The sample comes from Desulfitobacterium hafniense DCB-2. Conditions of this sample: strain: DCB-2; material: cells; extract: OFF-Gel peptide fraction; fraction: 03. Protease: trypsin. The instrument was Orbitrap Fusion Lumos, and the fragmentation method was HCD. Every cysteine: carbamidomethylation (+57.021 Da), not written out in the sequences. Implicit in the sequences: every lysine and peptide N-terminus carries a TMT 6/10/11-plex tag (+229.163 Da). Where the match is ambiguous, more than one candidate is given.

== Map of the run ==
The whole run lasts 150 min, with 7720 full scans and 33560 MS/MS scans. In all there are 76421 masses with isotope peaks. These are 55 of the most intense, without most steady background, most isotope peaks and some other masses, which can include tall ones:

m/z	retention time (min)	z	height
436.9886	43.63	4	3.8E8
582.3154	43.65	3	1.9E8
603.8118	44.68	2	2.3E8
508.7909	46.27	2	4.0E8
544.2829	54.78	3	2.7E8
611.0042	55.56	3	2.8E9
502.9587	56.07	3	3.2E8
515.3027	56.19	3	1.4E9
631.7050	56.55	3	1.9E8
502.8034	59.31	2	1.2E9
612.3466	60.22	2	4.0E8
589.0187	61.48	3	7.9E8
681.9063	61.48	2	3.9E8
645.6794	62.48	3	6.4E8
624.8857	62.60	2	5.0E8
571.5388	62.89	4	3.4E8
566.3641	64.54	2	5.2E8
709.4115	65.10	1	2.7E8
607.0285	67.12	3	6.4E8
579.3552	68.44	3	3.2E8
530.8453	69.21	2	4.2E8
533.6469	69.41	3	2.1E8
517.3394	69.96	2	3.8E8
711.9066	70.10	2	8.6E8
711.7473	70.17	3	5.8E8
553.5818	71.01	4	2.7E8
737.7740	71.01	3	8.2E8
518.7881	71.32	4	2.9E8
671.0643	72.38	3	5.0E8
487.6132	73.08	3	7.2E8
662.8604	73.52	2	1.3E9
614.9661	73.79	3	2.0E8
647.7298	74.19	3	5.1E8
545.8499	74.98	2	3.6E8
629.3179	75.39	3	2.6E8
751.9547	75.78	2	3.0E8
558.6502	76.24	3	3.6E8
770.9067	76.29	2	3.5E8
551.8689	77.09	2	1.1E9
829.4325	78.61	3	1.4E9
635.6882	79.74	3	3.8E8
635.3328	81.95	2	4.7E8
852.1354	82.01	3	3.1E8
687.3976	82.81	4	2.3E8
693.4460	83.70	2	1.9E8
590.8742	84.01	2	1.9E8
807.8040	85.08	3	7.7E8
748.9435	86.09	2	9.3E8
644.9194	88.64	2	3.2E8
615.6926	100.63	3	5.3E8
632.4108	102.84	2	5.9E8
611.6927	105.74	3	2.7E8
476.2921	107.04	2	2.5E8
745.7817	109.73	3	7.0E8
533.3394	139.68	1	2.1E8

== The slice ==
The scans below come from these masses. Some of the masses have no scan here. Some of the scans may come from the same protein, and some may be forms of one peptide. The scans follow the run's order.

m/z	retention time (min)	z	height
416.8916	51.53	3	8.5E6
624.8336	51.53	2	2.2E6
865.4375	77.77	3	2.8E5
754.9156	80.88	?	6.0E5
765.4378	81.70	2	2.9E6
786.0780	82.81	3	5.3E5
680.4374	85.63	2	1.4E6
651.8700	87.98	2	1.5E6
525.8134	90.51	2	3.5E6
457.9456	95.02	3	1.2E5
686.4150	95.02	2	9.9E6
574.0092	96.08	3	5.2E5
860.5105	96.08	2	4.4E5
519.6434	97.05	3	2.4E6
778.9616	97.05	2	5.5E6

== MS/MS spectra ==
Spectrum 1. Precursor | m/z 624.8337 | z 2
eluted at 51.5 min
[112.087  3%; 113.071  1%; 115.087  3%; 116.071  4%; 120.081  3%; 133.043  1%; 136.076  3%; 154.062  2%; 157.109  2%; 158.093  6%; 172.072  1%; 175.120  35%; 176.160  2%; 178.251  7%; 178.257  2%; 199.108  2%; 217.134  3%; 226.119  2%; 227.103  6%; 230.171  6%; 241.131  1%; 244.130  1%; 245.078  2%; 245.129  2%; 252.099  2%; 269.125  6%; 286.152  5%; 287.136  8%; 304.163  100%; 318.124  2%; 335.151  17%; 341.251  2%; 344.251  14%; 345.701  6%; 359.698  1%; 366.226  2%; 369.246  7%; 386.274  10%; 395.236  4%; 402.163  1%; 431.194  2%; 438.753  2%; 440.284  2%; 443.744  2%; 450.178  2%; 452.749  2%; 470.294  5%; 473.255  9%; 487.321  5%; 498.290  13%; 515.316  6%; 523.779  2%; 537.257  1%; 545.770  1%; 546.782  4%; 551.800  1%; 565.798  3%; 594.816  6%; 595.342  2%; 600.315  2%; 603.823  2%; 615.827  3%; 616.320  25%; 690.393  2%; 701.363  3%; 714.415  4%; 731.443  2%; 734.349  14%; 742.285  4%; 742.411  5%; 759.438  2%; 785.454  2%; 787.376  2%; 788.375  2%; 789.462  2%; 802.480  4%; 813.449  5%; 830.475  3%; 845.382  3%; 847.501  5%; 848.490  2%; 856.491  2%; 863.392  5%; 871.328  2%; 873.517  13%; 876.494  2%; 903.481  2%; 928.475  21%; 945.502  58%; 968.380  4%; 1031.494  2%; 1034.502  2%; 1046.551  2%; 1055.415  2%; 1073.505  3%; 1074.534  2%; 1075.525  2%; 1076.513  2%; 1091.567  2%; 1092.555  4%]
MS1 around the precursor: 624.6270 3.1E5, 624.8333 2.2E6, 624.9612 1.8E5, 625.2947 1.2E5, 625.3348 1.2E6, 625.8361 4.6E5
What each peak is:
| m/z | ion |
|---|---|
| 175.120 | y1 |
| 304.163 | y2 |
| 734.349 | y6 |
| 863.392 | y7 |
| 386.274 | b1 |
| 515.316 | b2 |
| 759.438 | b4 |
| 830.475 | b5 |
| 945.502 | b6 |
| 473.255 | b6^2 |
| 157.109 | y1-18 |
| 158.093 | y1-17 |
| 286.152 | y2-18 |
| 287.136 | y2-17 |
| 402.163 | y3-17 |
| 845.382 | y7-18 |
| 498.290 | b2-17 |
| 595.342 | b3-17 |
| 742.411 | b4-17 |
| 813.449 | b5-17 |
| 928.475 | b6-17 |
| 487.321 | a2 |
| 731.443 | a4 |
| 802.480 | a5 |
| 615.827 | prec-18^2 |
| 616.320 | prec-17^2 |
| 199.108 | int EP-28 |
| 217.134 | int PF-28 |
| 227.103 | int EP |
| 245.078 | int DE |
| 245.129 | int PF |
| 431.194 | int PFAD |
| 112.087 | R-17 immonium |
| 120.081 | F immonium |
| 230.171 | intact tag |
Plausible peptides:
- REPFADER (very strong, 99%)
Protein: dTDP-4-dehydrorhamnose 3,5-epimerase (Dhaf_4171, B8FTT7)

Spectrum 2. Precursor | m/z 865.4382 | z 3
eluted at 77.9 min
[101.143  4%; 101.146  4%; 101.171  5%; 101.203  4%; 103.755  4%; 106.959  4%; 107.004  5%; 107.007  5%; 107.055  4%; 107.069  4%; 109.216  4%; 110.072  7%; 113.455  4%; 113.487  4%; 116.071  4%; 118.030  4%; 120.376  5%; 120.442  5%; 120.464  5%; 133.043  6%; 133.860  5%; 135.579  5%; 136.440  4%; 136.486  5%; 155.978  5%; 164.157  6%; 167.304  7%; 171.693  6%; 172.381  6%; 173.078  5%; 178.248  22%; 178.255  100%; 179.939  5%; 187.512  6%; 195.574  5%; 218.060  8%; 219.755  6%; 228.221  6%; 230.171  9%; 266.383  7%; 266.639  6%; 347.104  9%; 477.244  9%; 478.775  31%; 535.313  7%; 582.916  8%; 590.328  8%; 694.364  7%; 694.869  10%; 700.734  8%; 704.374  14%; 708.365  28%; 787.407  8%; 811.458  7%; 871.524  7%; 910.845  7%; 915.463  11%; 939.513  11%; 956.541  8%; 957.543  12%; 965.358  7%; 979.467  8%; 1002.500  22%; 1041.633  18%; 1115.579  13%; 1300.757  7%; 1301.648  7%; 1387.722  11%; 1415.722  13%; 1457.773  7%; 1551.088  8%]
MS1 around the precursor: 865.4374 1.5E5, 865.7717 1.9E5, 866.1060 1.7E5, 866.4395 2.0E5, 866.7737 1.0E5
What each peak is:
| m/z | ion |
|---|---|
| 477.244 | y4 |
| 590.328 | y5 |
| 704.374 | y6 |
| 979.467 | y8 |
| 956.541 | b7 |
| 478.775 | b7^2 |
| 535.313 | b8^2 |
| 1415.722 | b11 |
| 708.365 | b11^2 |
| 787.407 | y7-64 |
| 915.463 | y8-64 |
| 1002.500 | y9-64 |
| 1115.579 | y10-64 |
| 1301.648 | y12-64 |
| 811.458 | b5-17 |
| 939.513 | b7-17 |
| 1387.722 | a11 |
| 347.104 | int CGE |
| 133.043 | C(cam) immonium |
| 230.171 | intact tag |
Plausible peptides:
- RELEAAGLCGEISQM[+15.9949]NLSTNR (strong, 90%)
Protein: dTDP-4-dehydrorhamnose 3,5-epimerase (Dhaf_4171, B8FTT7)

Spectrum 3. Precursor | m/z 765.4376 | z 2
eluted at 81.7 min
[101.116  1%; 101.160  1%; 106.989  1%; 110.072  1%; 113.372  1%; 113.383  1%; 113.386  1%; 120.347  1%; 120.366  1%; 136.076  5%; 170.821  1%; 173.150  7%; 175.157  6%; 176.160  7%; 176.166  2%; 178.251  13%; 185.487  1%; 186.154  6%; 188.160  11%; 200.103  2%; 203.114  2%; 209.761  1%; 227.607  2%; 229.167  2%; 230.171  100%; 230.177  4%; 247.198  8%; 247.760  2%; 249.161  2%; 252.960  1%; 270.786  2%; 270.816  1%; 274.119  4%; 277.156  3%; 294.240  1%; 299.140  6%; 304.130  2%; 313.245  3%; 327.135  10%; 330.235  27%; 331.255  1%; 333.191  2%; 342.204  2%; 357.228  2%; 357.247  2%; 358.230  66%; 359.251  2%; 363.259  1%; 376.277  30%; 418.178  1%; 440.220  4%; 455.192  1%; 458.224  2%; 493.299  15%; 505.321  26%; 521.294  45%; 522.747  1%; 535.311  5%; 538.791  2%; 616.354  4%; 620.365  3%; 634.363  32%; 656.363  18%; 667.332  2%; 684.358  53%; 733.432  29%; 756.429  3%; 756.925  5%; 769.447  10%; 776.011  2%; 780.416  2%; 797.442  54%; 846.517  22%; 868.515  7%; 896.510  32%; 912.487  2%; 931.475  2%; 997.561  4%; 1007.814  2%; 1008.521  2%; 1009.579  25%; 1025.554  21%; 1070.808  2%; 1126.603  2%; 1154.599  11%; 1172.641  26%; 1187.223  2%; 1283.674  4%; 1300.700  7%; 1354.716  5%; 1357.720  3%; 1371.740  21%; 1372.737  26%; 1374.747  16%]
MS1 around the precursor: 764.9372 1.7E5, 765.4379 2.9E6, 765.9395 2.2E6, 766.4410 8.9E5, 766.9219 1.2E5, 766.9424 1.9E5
What each peak is:
| m/z | ion |
|---|---|
| 376.277 | y1 |
| 505.321 | y2 |
| 634.363 | y3 |
| 733.432 | y4 |
| 846.517 | y5 |
| 1009.579 | y6 |
| 1172.641 | y7 |
| 358.230 | b1 |
| 521.294 | b2 |
| 684.358 | b3 |
| 797.442 | b4 |
| 896.510 | b5 |
| 1025.554 | b6 |
| 1154.599 | b7 |
| 359.251 | y1-17 |
| 616.354 | y3-18 |
| 667.332 | b3-17 |
| 780.416 | b4-17 |
| 1008.521 | b6-17 |
| 330.235 | a1 |
| 493.299 | a2 |
| 656.363 | a3 |
| 769.447 | a4 |
| 868.515 | a5 |
| 997.561 | a6 |
| 1126.603 | a7 |
| 756.429 | prec-18^2 |
| 756.925 | prec-17^2 |
| 249.161 | int YL-28 |
| 277.156 | int YL |
| 299.140 | int YY-28 |
| 327.135 | int YY |
| 342.204 | int LVE |
| 440.220 | int YYL |
| 136.076 | Y immonium |
| 230.171 | intact tag |
Plausible peptides:
- QYYLVEEK (very strong, 99%)
Protein: isochorismate synthase (Dhaf_0469, B8FTY7)

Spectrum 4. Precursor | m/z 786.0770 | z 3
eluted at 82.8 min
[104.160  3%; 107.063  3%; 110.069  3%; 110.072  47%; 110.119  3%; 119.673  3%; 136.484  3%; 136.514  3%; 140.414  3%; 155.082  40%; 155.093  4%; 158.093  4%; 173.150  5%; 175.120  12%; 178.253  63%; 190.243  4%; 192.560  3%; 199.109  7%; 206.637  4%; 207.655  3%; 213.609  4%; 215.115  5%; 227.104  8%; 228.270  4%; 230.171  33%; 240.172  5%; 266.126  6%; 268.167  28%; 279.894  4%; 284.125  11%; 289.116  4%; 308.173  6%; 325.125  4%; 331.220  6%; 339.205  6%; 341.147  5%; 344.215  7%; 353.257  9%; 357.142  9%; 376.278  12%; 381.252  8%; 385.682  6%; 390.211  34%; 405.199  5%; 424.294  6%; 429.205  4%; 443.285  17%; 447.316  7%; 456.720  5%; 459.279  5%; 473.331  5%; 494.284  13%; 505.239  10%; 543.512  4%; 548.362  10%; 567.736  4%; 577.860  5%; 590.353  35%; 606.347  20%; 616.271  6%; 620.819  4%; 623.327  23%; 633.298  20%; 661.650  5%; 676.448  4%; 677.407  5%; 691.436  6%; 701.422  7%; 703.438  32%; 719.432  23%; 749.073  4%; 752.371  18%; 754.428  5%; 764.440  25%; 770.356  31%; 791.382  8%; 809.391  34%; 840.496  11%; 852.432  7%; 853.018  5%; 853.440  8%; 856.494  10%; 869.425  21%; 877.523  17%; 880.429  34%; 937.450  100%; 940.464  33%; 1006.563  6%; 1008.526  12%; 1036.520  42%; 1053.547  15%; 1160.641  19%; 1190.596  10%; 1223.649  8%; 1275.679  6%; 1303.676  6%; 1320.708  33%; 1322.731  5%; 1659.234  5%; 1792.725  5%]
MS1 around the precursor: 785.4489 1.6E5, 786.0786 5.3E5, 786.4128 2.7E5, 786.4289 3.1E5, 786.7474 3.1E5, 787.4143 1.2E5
What each peak is:
| m/z | ion |
|---|---|
| 175.120 | y1 |
| 390.211 | y4 |
| 505.239 | y5 |
| 633.298 | y6 |
| 770.356 | y7 |
| 385.682 | y7^2 |
| 869.425 | y8 |
| 940.464 | y9 |
| 1053.547 | y10 |
| 1223.649 | y12 |
| 1320.708 | y13 |
| 331.220 | b1 |
| 494.284 | b2 |
| 623.327 | b3 |
| 752.371 | b4 |
| 809.391 | b5 |
| 880.429 | b6 |
| 937.450 | b7 |
| 1036.520 | b8 |
| 1190.596 | b10 |
| 1303.676 | b11 |
| 158.093 | y1-17 |
| 215.115 | y2-17 |
| 616.271 | y6-17 |
| 791.382 | b5-18 |
| 852.432 | a6 |
| 1008.526 | a8 |
| 1275.679 | a11 |
| 155.082 | int PG |
| 266.126 | int HQ |
| 268.167 | int PGL |
| 308.173 | int AVH |
| 381.252 | int PGLI |
| 110.072 | H immonium |
| 230.171 | intact tag |
Plausible peptides:
- TYEEGAGVPGLIAVHQDASGR (very strong, 99%)
Protein: Ketol-acid reductoisomerase (NADP(+)) (ilvC, B8FU98)

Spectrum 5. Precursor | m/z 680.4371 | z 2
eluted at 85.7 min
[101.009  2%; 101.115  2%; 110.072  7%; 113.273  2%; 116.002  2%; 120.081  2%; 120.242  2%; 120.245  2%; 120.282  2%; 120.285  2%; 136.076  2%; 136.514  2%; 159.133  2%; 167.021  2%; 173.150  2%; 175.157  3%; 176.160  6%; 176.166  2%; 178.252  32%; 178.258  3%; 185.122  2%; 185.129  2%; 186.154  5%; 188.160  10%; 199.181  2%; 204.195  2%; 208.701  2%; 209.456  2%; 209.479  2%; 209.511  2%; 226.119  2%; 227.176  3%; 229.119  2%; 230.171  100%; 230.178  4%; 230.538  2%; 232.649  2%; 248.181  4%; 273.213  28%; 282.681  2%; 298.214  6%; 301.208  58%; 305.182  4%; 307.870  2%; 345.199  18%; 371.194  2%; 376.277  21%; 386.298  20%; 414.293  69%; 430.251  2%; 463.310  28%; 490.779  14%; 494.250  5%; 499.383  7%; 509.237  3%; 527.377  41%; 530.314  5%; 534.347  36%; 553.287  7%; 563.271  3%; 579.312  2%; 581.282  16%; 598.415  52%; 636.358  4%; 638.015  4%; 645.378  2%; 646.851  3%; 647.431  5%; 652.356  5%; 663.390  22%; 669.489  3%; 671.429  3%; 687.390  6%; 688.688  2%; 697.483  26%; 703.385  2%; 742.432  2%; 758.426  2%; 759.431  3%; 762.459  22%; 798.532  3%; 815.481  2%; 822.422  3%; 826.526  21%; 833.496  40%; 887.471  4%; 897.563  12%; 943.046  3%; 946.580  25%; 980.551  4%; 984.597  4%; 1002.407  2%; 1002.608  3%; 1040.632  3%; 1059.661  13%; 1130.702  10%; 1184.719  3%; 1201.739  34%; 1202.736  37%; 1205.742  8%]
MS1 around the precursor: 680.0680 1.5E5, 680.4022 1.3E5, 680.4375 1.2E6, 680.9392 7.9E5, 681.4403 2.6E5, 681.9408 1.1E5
What each peak is:
| m/z | ion |
|---|---|
| 376.277 | y1 |
| 463.310 | y2 |
| 534.347 | y3 |
| 663.390 | y4 |
| 762.459 | y5 |
| 833.496 | y6 |
| 946.580 | y7 |
| 1059.661 | y8 |
| 301.208 | b1 |
| 414.293 | b2 |
| 527.377 | b3 |
| 598.415 | b4 |
| 697.483 | b5 |
| 826.526 | b6 |
| 897.563 | b7 |
| 984.597 | b8 |
| 645.378 | y4-18 |
| 815.481 | y6-18 |
| 273.213 | a1 |
| 386.298 | a2 |
| 499.383 | a3 |
| 669.489 | a5 |
| 798.532 | a6 |
| 671.429 | prec-18^2 |
| 185.129 | int IA |
| 199.181 | int LI-28 |
| 227.176 | int LI |
| 229.119 | int VE |
| 298.214 | int LIA |
| 371.194 | int AVEA |
| 230.171 | intact tag |
Plausible peptides:
- ALIAVEASK (very strong, 99%)
Protein: Periplasmic solute binding protein (Dhaf_0042, B8FY06)

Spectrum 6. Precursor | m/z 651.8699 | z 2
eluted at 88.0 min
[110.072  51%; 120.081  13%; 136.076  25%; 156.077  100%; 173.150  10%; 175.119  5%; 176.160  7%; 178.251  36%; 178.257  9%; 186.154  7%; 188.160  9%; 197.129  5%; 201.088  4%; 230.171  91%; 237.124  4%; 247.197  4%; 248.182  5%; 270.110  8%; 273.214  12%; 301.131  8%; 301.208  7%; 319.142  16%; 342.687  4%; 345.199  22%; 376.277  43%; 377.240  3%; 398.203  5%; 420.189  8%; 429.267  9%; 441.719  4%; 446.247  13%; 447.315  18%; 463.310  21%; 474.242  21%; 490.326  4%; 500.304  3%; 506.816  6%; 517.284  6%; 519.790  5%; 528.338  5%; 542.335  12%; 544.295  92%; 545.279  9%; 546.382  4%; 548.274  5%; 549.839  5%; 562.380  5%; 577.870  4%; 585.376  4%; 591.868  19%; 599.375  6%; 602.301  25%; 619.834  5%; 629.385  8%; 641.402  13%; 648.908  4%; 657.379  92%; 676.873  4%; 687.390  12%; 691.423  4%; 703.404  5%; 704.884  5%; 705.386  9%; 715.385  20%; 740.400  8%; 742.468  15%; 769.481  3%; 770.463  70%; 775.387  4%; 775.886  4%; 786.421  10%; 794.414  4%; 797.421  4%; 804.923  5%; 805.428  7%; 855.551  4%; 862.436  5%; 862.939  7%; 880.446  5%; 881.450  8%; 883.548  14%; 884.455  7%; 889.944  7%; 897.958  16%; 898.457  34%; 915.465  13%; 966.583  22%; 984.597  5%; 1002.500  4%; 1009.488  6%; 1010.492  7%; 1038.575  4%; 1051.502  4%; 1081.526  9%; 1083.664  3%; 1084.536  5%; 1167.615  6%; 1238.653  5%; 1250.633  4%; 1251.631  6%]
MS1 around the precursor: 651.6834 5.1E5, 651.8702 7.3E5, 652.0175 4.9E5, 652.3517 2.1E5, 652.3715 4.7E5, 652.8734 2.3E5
What each peak is:
| m/z | ion |
|---|---|
| 156.077 | y1 |
| 319.142 | y2 |
| 420.189 | y3 |
| 301.208 | b1 |
| 429.267 | b3 |
| 544.295 | b4 |
| 657.379 | b5 |
| 770.463 | b6 |
| 883.548 | b7 |
| 984.597 | b8 |
| 301.131 | y2-18 |
| 966.583 | b8-18 |
| 273.214 | a1 |
| 629.385 | a5 |
| 742.468 | a6 |
| 855.551 | a7 |
| 110.072 | H immonium |
| 136.076 | Y immonium |
| 230.171 | intact tag |
Plausible peptides:
- AGADLIITYH (very strong, 99%)
Protein: Delta-aminolevulinic acid dehydratase (Dhaf_3351, B8G2L9)

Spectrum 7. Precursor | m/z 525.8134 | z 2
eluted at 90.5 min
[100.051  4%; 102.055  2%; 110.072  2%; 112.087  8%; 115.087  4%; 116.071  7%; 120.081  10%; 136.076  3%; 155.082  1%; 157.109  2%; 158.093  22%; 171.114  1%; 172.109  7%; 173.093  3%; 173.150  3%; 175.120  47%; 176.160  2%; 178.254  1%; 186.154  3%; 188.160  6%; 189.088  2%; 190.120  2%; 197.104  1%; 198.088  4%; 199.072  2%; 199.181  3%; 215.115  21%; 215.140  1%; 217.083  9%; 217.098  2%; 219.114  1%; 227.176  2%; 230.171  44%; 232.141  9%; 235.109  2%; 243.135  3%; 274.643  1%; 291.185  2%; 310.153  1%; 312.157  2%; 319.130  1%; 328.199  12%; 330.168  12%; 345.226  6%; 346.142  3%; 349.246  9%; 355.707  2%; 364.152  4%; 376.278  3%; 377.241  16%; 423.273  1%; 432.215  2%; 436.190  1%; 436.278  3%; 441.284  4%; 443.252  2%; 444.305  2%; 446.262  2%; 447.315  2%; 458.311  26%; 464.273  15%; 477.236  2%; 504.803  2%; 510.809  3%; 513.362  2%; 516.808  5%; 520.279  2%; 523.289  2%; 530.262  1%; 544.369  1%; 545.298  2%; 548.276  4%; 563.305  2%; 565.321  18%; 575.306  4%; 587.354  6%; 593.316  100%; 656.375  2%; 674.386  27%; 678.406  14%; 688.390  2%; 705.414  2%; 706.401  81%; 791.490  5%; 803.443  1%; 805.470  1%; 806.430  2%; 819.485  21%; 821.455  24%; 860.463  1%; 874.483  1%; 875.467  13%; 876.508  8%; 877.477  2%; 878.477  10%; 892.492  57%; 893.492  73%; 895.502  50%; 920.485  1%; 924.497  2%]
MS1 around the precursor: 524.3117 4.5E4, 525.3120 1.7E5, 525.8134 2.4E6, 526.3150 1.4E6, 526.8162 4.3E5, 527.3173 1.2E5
What each peak is:
| m/z | ion |
|---|---|
| 175.120 | y1 |
| 232.141 | y2 |
| 345.226 | y3 |
| 458.311 | y4 |
| 587.354 | y5 |
| 674.386 | y6 |
| 377.241 | b1 |
| 464.273 | b2 |
| 593.316 | b3 |
| 706.401 | b4 |
| 819.485 | b5 |
| 876.508 | b6 |
| 157.109 | y1-18 |
| 158.093 | y1-17 |
| 215.115 | y2-17 |
| 328.199 | y3-17 |
| 441.284 | y4-17 |
| 656.375 | y6-18 |
| 446.262 | b2-18 |
| 575.306 | b3-18 |
| 688.390 | b4-18 |
| 349.246 | a1 |
| 436.278 | a2 |
| 565.321 | a3 |
| 678.406 | a4 |
| 791.490 | a5 |
| 516.808 | prec-18^2 |
| 171.114 | int LG |
| 189.088 | int SE-28 |
| 199.072 | int SE-18 |
| 199.181 | int LL-28 |
| 215.140 | int EL-28 |
| 217.083 | int SE |
| 227.176 | int LL |
| 243.135 | int EL |
| 312.157 | int SEL-18 |
| 330.168 | int SEL |
| 443.252 | int SELL |
| 102.055 | E immonium |
| 112.087 | R-17 immonium |
| 120.081 | F immonium |
| 230.171 | intact tag |
Plausible peptides:
- FSELLGR (very strong, 99%)
Protein: Asp23/Gls24 family envelope stress response protein (Dhaf_3838, B8FS66)

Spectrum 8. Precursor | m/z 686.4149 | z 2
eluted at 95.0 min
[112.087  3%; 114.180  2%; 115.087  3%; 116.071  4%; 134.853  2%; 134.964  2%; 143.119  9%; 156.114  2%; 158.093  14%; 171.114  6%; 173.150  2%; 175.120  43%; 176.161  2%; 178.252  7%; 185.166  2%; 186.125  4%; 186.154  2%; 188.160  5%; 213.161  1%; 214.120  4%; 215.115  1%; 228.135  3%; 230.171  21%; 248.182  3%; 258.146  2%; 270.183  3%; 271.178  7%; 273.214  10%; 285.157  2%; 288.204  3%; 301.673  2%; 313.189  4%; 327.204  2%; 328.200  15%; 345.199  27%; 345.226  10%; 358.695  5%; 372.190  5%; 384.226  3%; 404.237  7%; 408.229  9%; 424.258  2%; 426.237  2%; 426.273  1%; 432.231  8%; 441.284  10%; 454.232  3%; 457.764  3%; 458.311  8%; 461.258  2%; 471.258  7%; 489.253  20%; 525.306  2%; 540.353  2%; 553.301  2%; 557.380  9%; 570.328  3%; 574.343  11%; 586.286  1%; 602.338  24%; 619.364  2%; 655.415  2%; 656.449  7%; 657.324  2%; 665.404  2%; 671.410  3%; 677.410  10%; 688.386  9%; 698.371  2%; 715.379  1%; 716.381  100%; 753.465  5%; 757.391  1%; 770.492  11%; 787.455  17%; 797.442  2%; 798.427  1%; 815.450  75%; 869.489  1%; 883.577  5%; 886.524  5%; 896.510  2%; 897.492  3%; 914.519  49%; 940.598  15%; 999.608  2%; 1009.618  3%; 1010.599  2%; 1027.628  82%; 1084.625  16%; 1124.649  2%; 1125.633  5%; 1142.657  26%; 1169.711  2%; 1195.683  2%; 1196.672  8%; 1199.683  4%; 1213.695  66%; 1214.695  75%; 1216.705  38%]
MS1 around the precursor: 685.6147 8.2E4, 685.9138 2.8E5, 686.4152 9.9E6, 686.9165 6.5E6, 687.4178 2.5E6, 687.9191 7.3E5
What each peak is:
| m/z | ion |
|---|---|
| 175.120 | y1 |
| 288.204 | y2 |
| 345.226 | y3 |
| 458.311 | y4 |
| 557.380 | y5 |
| 656.449 | y6 |
| 770.492 | y7 |
| 883.577 | y8 |
| 940.598 | y9 |
| 1027.628 | y10 |
| 345.199 | b1 |
| 432.231 | b2 |
| 489.253 | b3 |
| 602.338 | b4 |
| 716.381 | b5 |
| 815.450 | b6 |
| 914.519 | b7 |
| 1084.625 | b9 |
| 158.093 | y1-17 |
| 271.178 | y2-17 |
| 328.200 | y3-17 |
| 441.284 | y4-17 |
| 540.353 | y5-17 |
| 753.465 | y7-17 |
| 1009.618 | y10-18 |
| 1010.599 | y10-17 |
| 698.371 | b5-18 |
| 797.442 | b6-18 |
| 798.427 | b6-17 |
| 896.510 | b7-18 |
| 897.492 | b7-17 |
| 404.237 | a2 |
| 461.258 | a3 |
| 574.343 | a4 |
| 688.386 | a5 |
| 787.455 | a6 |
| 886.524 | a7 |
| 677.410 | prec-18^2 |
| 143.119 | int GL-28 |
| 171.114 | int GL |
| 185.166 | int VI-28 |
| 186.125 | int NV-28 |
| 213.161 | int VI |
| 214.120 | int NV |
| 228.135 | int LN |
| 258.146 | int SGL |
| 270.183 | int VIG |
| 285.157 | int GLN |
| 313.189 | int NVV |
| 327.204 | int LNV |
| 372.190 | int SGLN |
| 384.226 | int GLNV |
| 426.273 | int LNVV |
| 112.087 | R-17 immonium |
| 230.171 | intact tag |
Plausible peptides:
- DSGLNVVIGLR (very strong, 99%)
Protein: Ketol-acid reductoisomerase (NADP(+)) (ilvC, B8FU98)

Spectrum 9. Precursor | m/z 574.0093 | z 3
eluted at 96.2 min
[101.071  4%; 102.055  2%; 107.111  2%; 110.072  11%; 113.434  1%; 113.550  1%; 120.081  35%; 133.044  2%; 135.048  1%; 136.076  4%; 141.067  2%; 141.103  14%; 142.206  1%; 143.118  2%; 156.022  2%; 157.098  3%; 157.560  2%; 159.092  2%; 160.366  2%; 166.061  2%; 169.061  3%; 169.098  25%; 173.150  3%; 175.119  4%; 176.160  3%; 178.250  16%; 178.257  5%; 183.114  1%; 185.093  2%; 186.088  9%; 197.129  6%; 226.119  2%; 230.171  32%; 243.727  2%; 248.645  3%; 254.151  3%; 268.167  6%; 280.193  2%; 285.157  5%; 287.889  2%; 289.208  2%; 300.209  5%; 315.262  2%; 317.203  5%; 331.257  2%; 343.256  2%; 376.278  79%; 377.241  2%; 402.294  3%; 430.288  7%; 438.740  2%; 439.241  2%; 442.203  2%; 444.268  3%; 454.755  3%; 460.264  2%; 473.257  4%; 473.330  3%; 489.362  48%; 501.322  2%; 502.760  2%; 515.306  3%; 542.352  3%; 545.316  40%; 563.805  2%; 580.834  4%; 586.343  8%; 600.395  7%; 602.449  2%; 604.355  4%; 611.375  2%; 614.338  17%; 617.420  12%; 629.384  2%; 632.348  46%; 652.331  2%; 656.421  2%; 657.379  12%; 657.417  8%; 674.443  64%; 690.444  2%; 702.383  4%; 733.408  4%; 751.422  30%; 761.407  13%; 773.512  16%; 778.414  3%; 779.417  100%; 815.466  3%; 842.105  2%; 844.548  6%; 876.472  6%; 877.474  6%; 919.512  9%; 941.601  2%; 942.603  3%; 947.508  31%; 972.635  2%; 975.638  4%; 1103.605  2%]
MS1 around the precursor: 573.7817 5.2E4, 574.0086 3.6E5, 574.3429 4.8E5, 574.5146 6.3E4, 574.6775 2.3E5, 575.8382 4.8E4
What each peak is:
| m/z | ion |
|---|---|
| 376.278 | y1 |
| 489.362 | y2 |
| 617.420 | y3 |
| 674.443 | y4 |
| 773.512 | y5 |
| 844.548 | y6 |
| 941.601 | y7 |
| 317.203 | b1 |
| 430.288 | b2 |
| 545.316 | b3 |
| 632.348 | b4 |
| 779.417 | b5 |
| 876.472 | b6 |
| 947.508 | b7 |
| 1103.605 | b9 |
| 600.395 | y3-17 |
| 657.417 | y4-17 |
| 614.338 | b4-18 |
| 761.407 | b5-18 |
| 289.208 | a1 |
| 402.294 | a2 |
| 604.355 | a4 |
| 751.422 | a5 |
| 919.512 | a7 |
| 141.103 | int PA-28 |
| 157.098 | int VG |
| 169.098 | int PA |
| 186.088 | int GQ |
| 268.167 | int PAV |
| 285.157 | int VGQ |
| 101.071 | Q immonium |
| 120.081 | F immonium |
| 230.171 | intact tag |
| 877.474 | b6+i |
Plausible peptides:
- SIDSFPAVGQIK (very strong, 99%)
Protein: Uncharacterized protein (Dhaf_2778, B8FX83)

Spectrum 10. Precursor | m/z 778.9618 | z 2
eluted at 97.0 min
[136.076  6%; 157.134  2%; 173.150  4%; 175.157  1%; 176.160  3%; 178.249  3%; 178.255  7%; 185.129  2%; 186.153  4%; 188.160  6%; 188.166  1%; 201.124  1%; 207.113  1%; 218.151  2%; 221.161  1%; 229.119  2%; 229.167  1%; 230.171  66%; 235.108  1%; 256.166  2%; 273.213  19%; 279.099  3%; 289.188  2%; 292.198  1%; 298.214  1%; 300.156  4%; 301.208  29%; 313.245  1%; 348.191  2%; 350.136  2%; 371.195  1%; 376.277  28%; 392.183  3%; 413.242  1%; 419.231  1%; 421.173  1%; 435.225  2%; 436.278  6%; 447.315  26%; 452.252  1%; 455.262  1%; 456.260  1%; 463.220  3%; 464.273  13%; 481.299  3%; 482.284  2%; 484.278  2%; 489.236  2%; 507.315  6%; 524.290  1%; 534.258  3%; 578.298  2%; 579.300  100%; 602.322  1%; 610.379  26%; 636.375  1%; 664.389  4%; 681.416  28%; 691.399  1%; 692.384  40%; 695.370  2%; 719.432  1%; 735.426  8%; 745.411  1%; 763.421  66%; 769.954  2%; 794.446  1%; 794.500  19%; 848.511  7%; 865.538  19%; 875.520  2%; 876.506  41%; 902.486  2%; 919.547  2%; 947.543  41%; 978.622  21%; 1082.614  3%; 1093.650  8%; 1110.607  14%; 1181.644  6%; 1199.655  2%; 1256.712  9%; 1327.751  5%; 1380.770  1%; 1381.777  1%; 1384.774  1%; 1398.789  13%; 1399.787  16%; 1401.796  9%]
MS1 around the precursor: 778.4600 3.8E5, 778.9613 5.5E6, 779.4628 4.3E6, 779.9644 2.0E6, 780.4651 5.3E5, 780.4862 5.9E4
What each peak is:
| m/z | ion |
|---|---|
| 376.277 | y1 |
| 447.315 | y2 |
| 610.379 | y3 |
| 681.416 | y4 |
| 794.500 | y5 |
| 865.538 | y6 |
| 978.622 | y7 |
| 1093.650 | y8 |
| 1256.712 | y9 |
| 301.208 | b1 |
| 464.273 | b2 |
| 579.300 | b3 |
| 692.384 | b4 |
| 763.421 | b5 |
| 876.506 | b6 |
| 947.543 | b7 |
| 1110.607 | b8 |
| 1181.644 | b9 |
| 664.389 | y4-17 |
| 848.511 | y6-17 |
| 481.299 | y7-17^2 |
| 745.411 | b5-18 |
| 273.213 | a1 |
| 436.278 | a2 |
| 735.426 | a5 |
| 919.547 | a7 |
| 1082.614 | a8 |
| 769.954 | prec-18^2 |
| 157.134 | int LA-28 |
| 185.129 | int LA |
| 201.124 | int DL-28 |
| 207.113 | int AY-28 |
| 229.119 | int DL |
| 235.108 | int AY |
| 256.166 | int ALA |
| 279.099 | int YD |
| 298.214 | int LAL |
| 300.156 | int DLA |
| 348.191 | int LAY |
| 392.183 | int YDL |
| 413.242 | int DLAL |
| 419.231 | int ALAY |
| 463.220 | int YDLA |
| 136.076 | Y immonium |
| 230.171 | intact tag |
Plausible peptides:
- AYDLALAYAK (very strong, 99%)
Protein: Ketol-acid reductoisomerase (NADP(+)) (ilvC, B8FU98)

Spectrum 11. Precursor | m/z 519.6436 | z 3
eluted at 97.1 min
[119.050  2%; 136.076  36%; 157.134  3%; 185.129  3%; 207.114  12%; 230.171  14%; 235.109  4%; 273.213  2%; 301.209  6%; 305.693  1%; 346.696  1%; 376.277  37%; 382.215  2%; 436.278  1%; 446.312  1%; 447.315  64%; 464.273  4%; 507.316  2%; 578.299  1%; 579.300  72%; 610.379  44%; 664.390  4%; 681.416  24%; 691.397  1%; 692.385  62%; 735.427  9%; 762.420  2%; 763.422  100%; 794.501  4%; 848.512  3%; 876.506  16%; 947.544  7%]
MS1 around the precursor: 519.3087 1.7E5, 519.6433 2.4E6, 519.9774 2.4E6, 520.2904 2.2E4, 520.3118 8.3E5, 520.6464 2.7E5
The same neutral mass as scan 10, in a different charge state and at about the same time. Recurring here: that scan's b5, b6, b7, y1, y2, y3, y4 and y5.
What each peak is:
| m/z | ion |
|---|---|
| 376.277 | y1 |
| 447.315 | y2 |
| 610.379 | y3 |
| 305.693 | y3^2 |
| 681.416 | y4 |
| 794.501 | y5 |
| 301.209 | b1 |
| 464.273 | b2 |
| 579.300 | b3 |
| 692.385 | b4 |
| 763.422 | b5 |
| 876.506 | b6 |
| 947.544 | b7 |
| 664.390 | y4-17 |
| 848.512 | y6-17 |
| 273.213 | a1 |
| 436.278 | a2 |
| 735.427 | a5 |
| 157.134 | int LA-28 |
| 185.129 | int LA |
| 207.114 | int AY-28 |
| 235.109 | int AY |
| 136.076 | Y immonium |
| 230.171 | intact tag |
Plausible peptides:
- AYDLALAYAK (very strong, 99%)
Protein: Ketol-acid reductoisomerase (NADP(+)) (ilvC, B8FU98)

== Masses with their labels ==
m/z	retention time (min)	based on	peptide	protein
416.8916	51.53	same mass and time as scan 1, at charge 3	REPFADER	dTDP-4-dehydrorhamnose 3,5-epimerase (B8FTT7)
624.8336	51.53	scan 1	REPFADER	dTDP-4-dehydrorhamnose 3,5-epimerase (B8FTT7)
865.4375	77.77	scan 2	RELEAAGLCGEISQM[+15.9949]NLSTNR	dTDP-4-dehydrorhamnose 3,5-epimerase (B8FTT7)
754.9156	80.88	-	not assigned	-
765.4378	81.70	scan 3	QYYLVEEK	isochorismate synthase (B8FTY7)
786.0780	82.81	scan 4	TYEEGAGVPGLIAVHQDASGR	ilvC
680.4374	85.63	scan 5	ALIAVEASK	Periplasmic solute binding protein (B8FY06)
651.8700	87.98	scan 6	AGADLIITYH	Delta-aminolevulinic acid dehydratase (B8G2L9)
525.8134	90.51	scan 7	FSELLGR	Asp23/Gls24 family envelope stress response protein (B8FS66)
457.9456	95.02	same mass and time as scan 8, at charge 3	DSGLNVVIGLR	ilvC
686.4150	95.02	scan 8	DSGLNVVIGLR	ilvC
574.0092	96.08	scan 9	SIDSFPAVGQIK	Uncharacterized protein (B8FX83)
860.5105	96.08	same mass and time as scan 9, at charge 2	SIDSFPAVGQIK	Uncharacterized protein (B8FX83)
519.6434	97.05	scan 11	AYDLALAYAK	ilvC
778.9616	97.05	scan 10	AYDLALAYAK	ilvC

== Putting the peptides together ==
- Scans 1 and 2: 2 peptides of dTDP-4-dehydrorhamnose 3,5-epimerase (Dhaf_4171, B8FTT7). These scans cover residues 16-23 and 33-53 of its 178 residues.
- Scans 4, 8, 10 and 11: 3 peptides of Ketol-acid reductoisomerase (NADP(+)) (ilvC, B8FU98). These scans cover residues 38-48 and 140-170 of its 333 residues.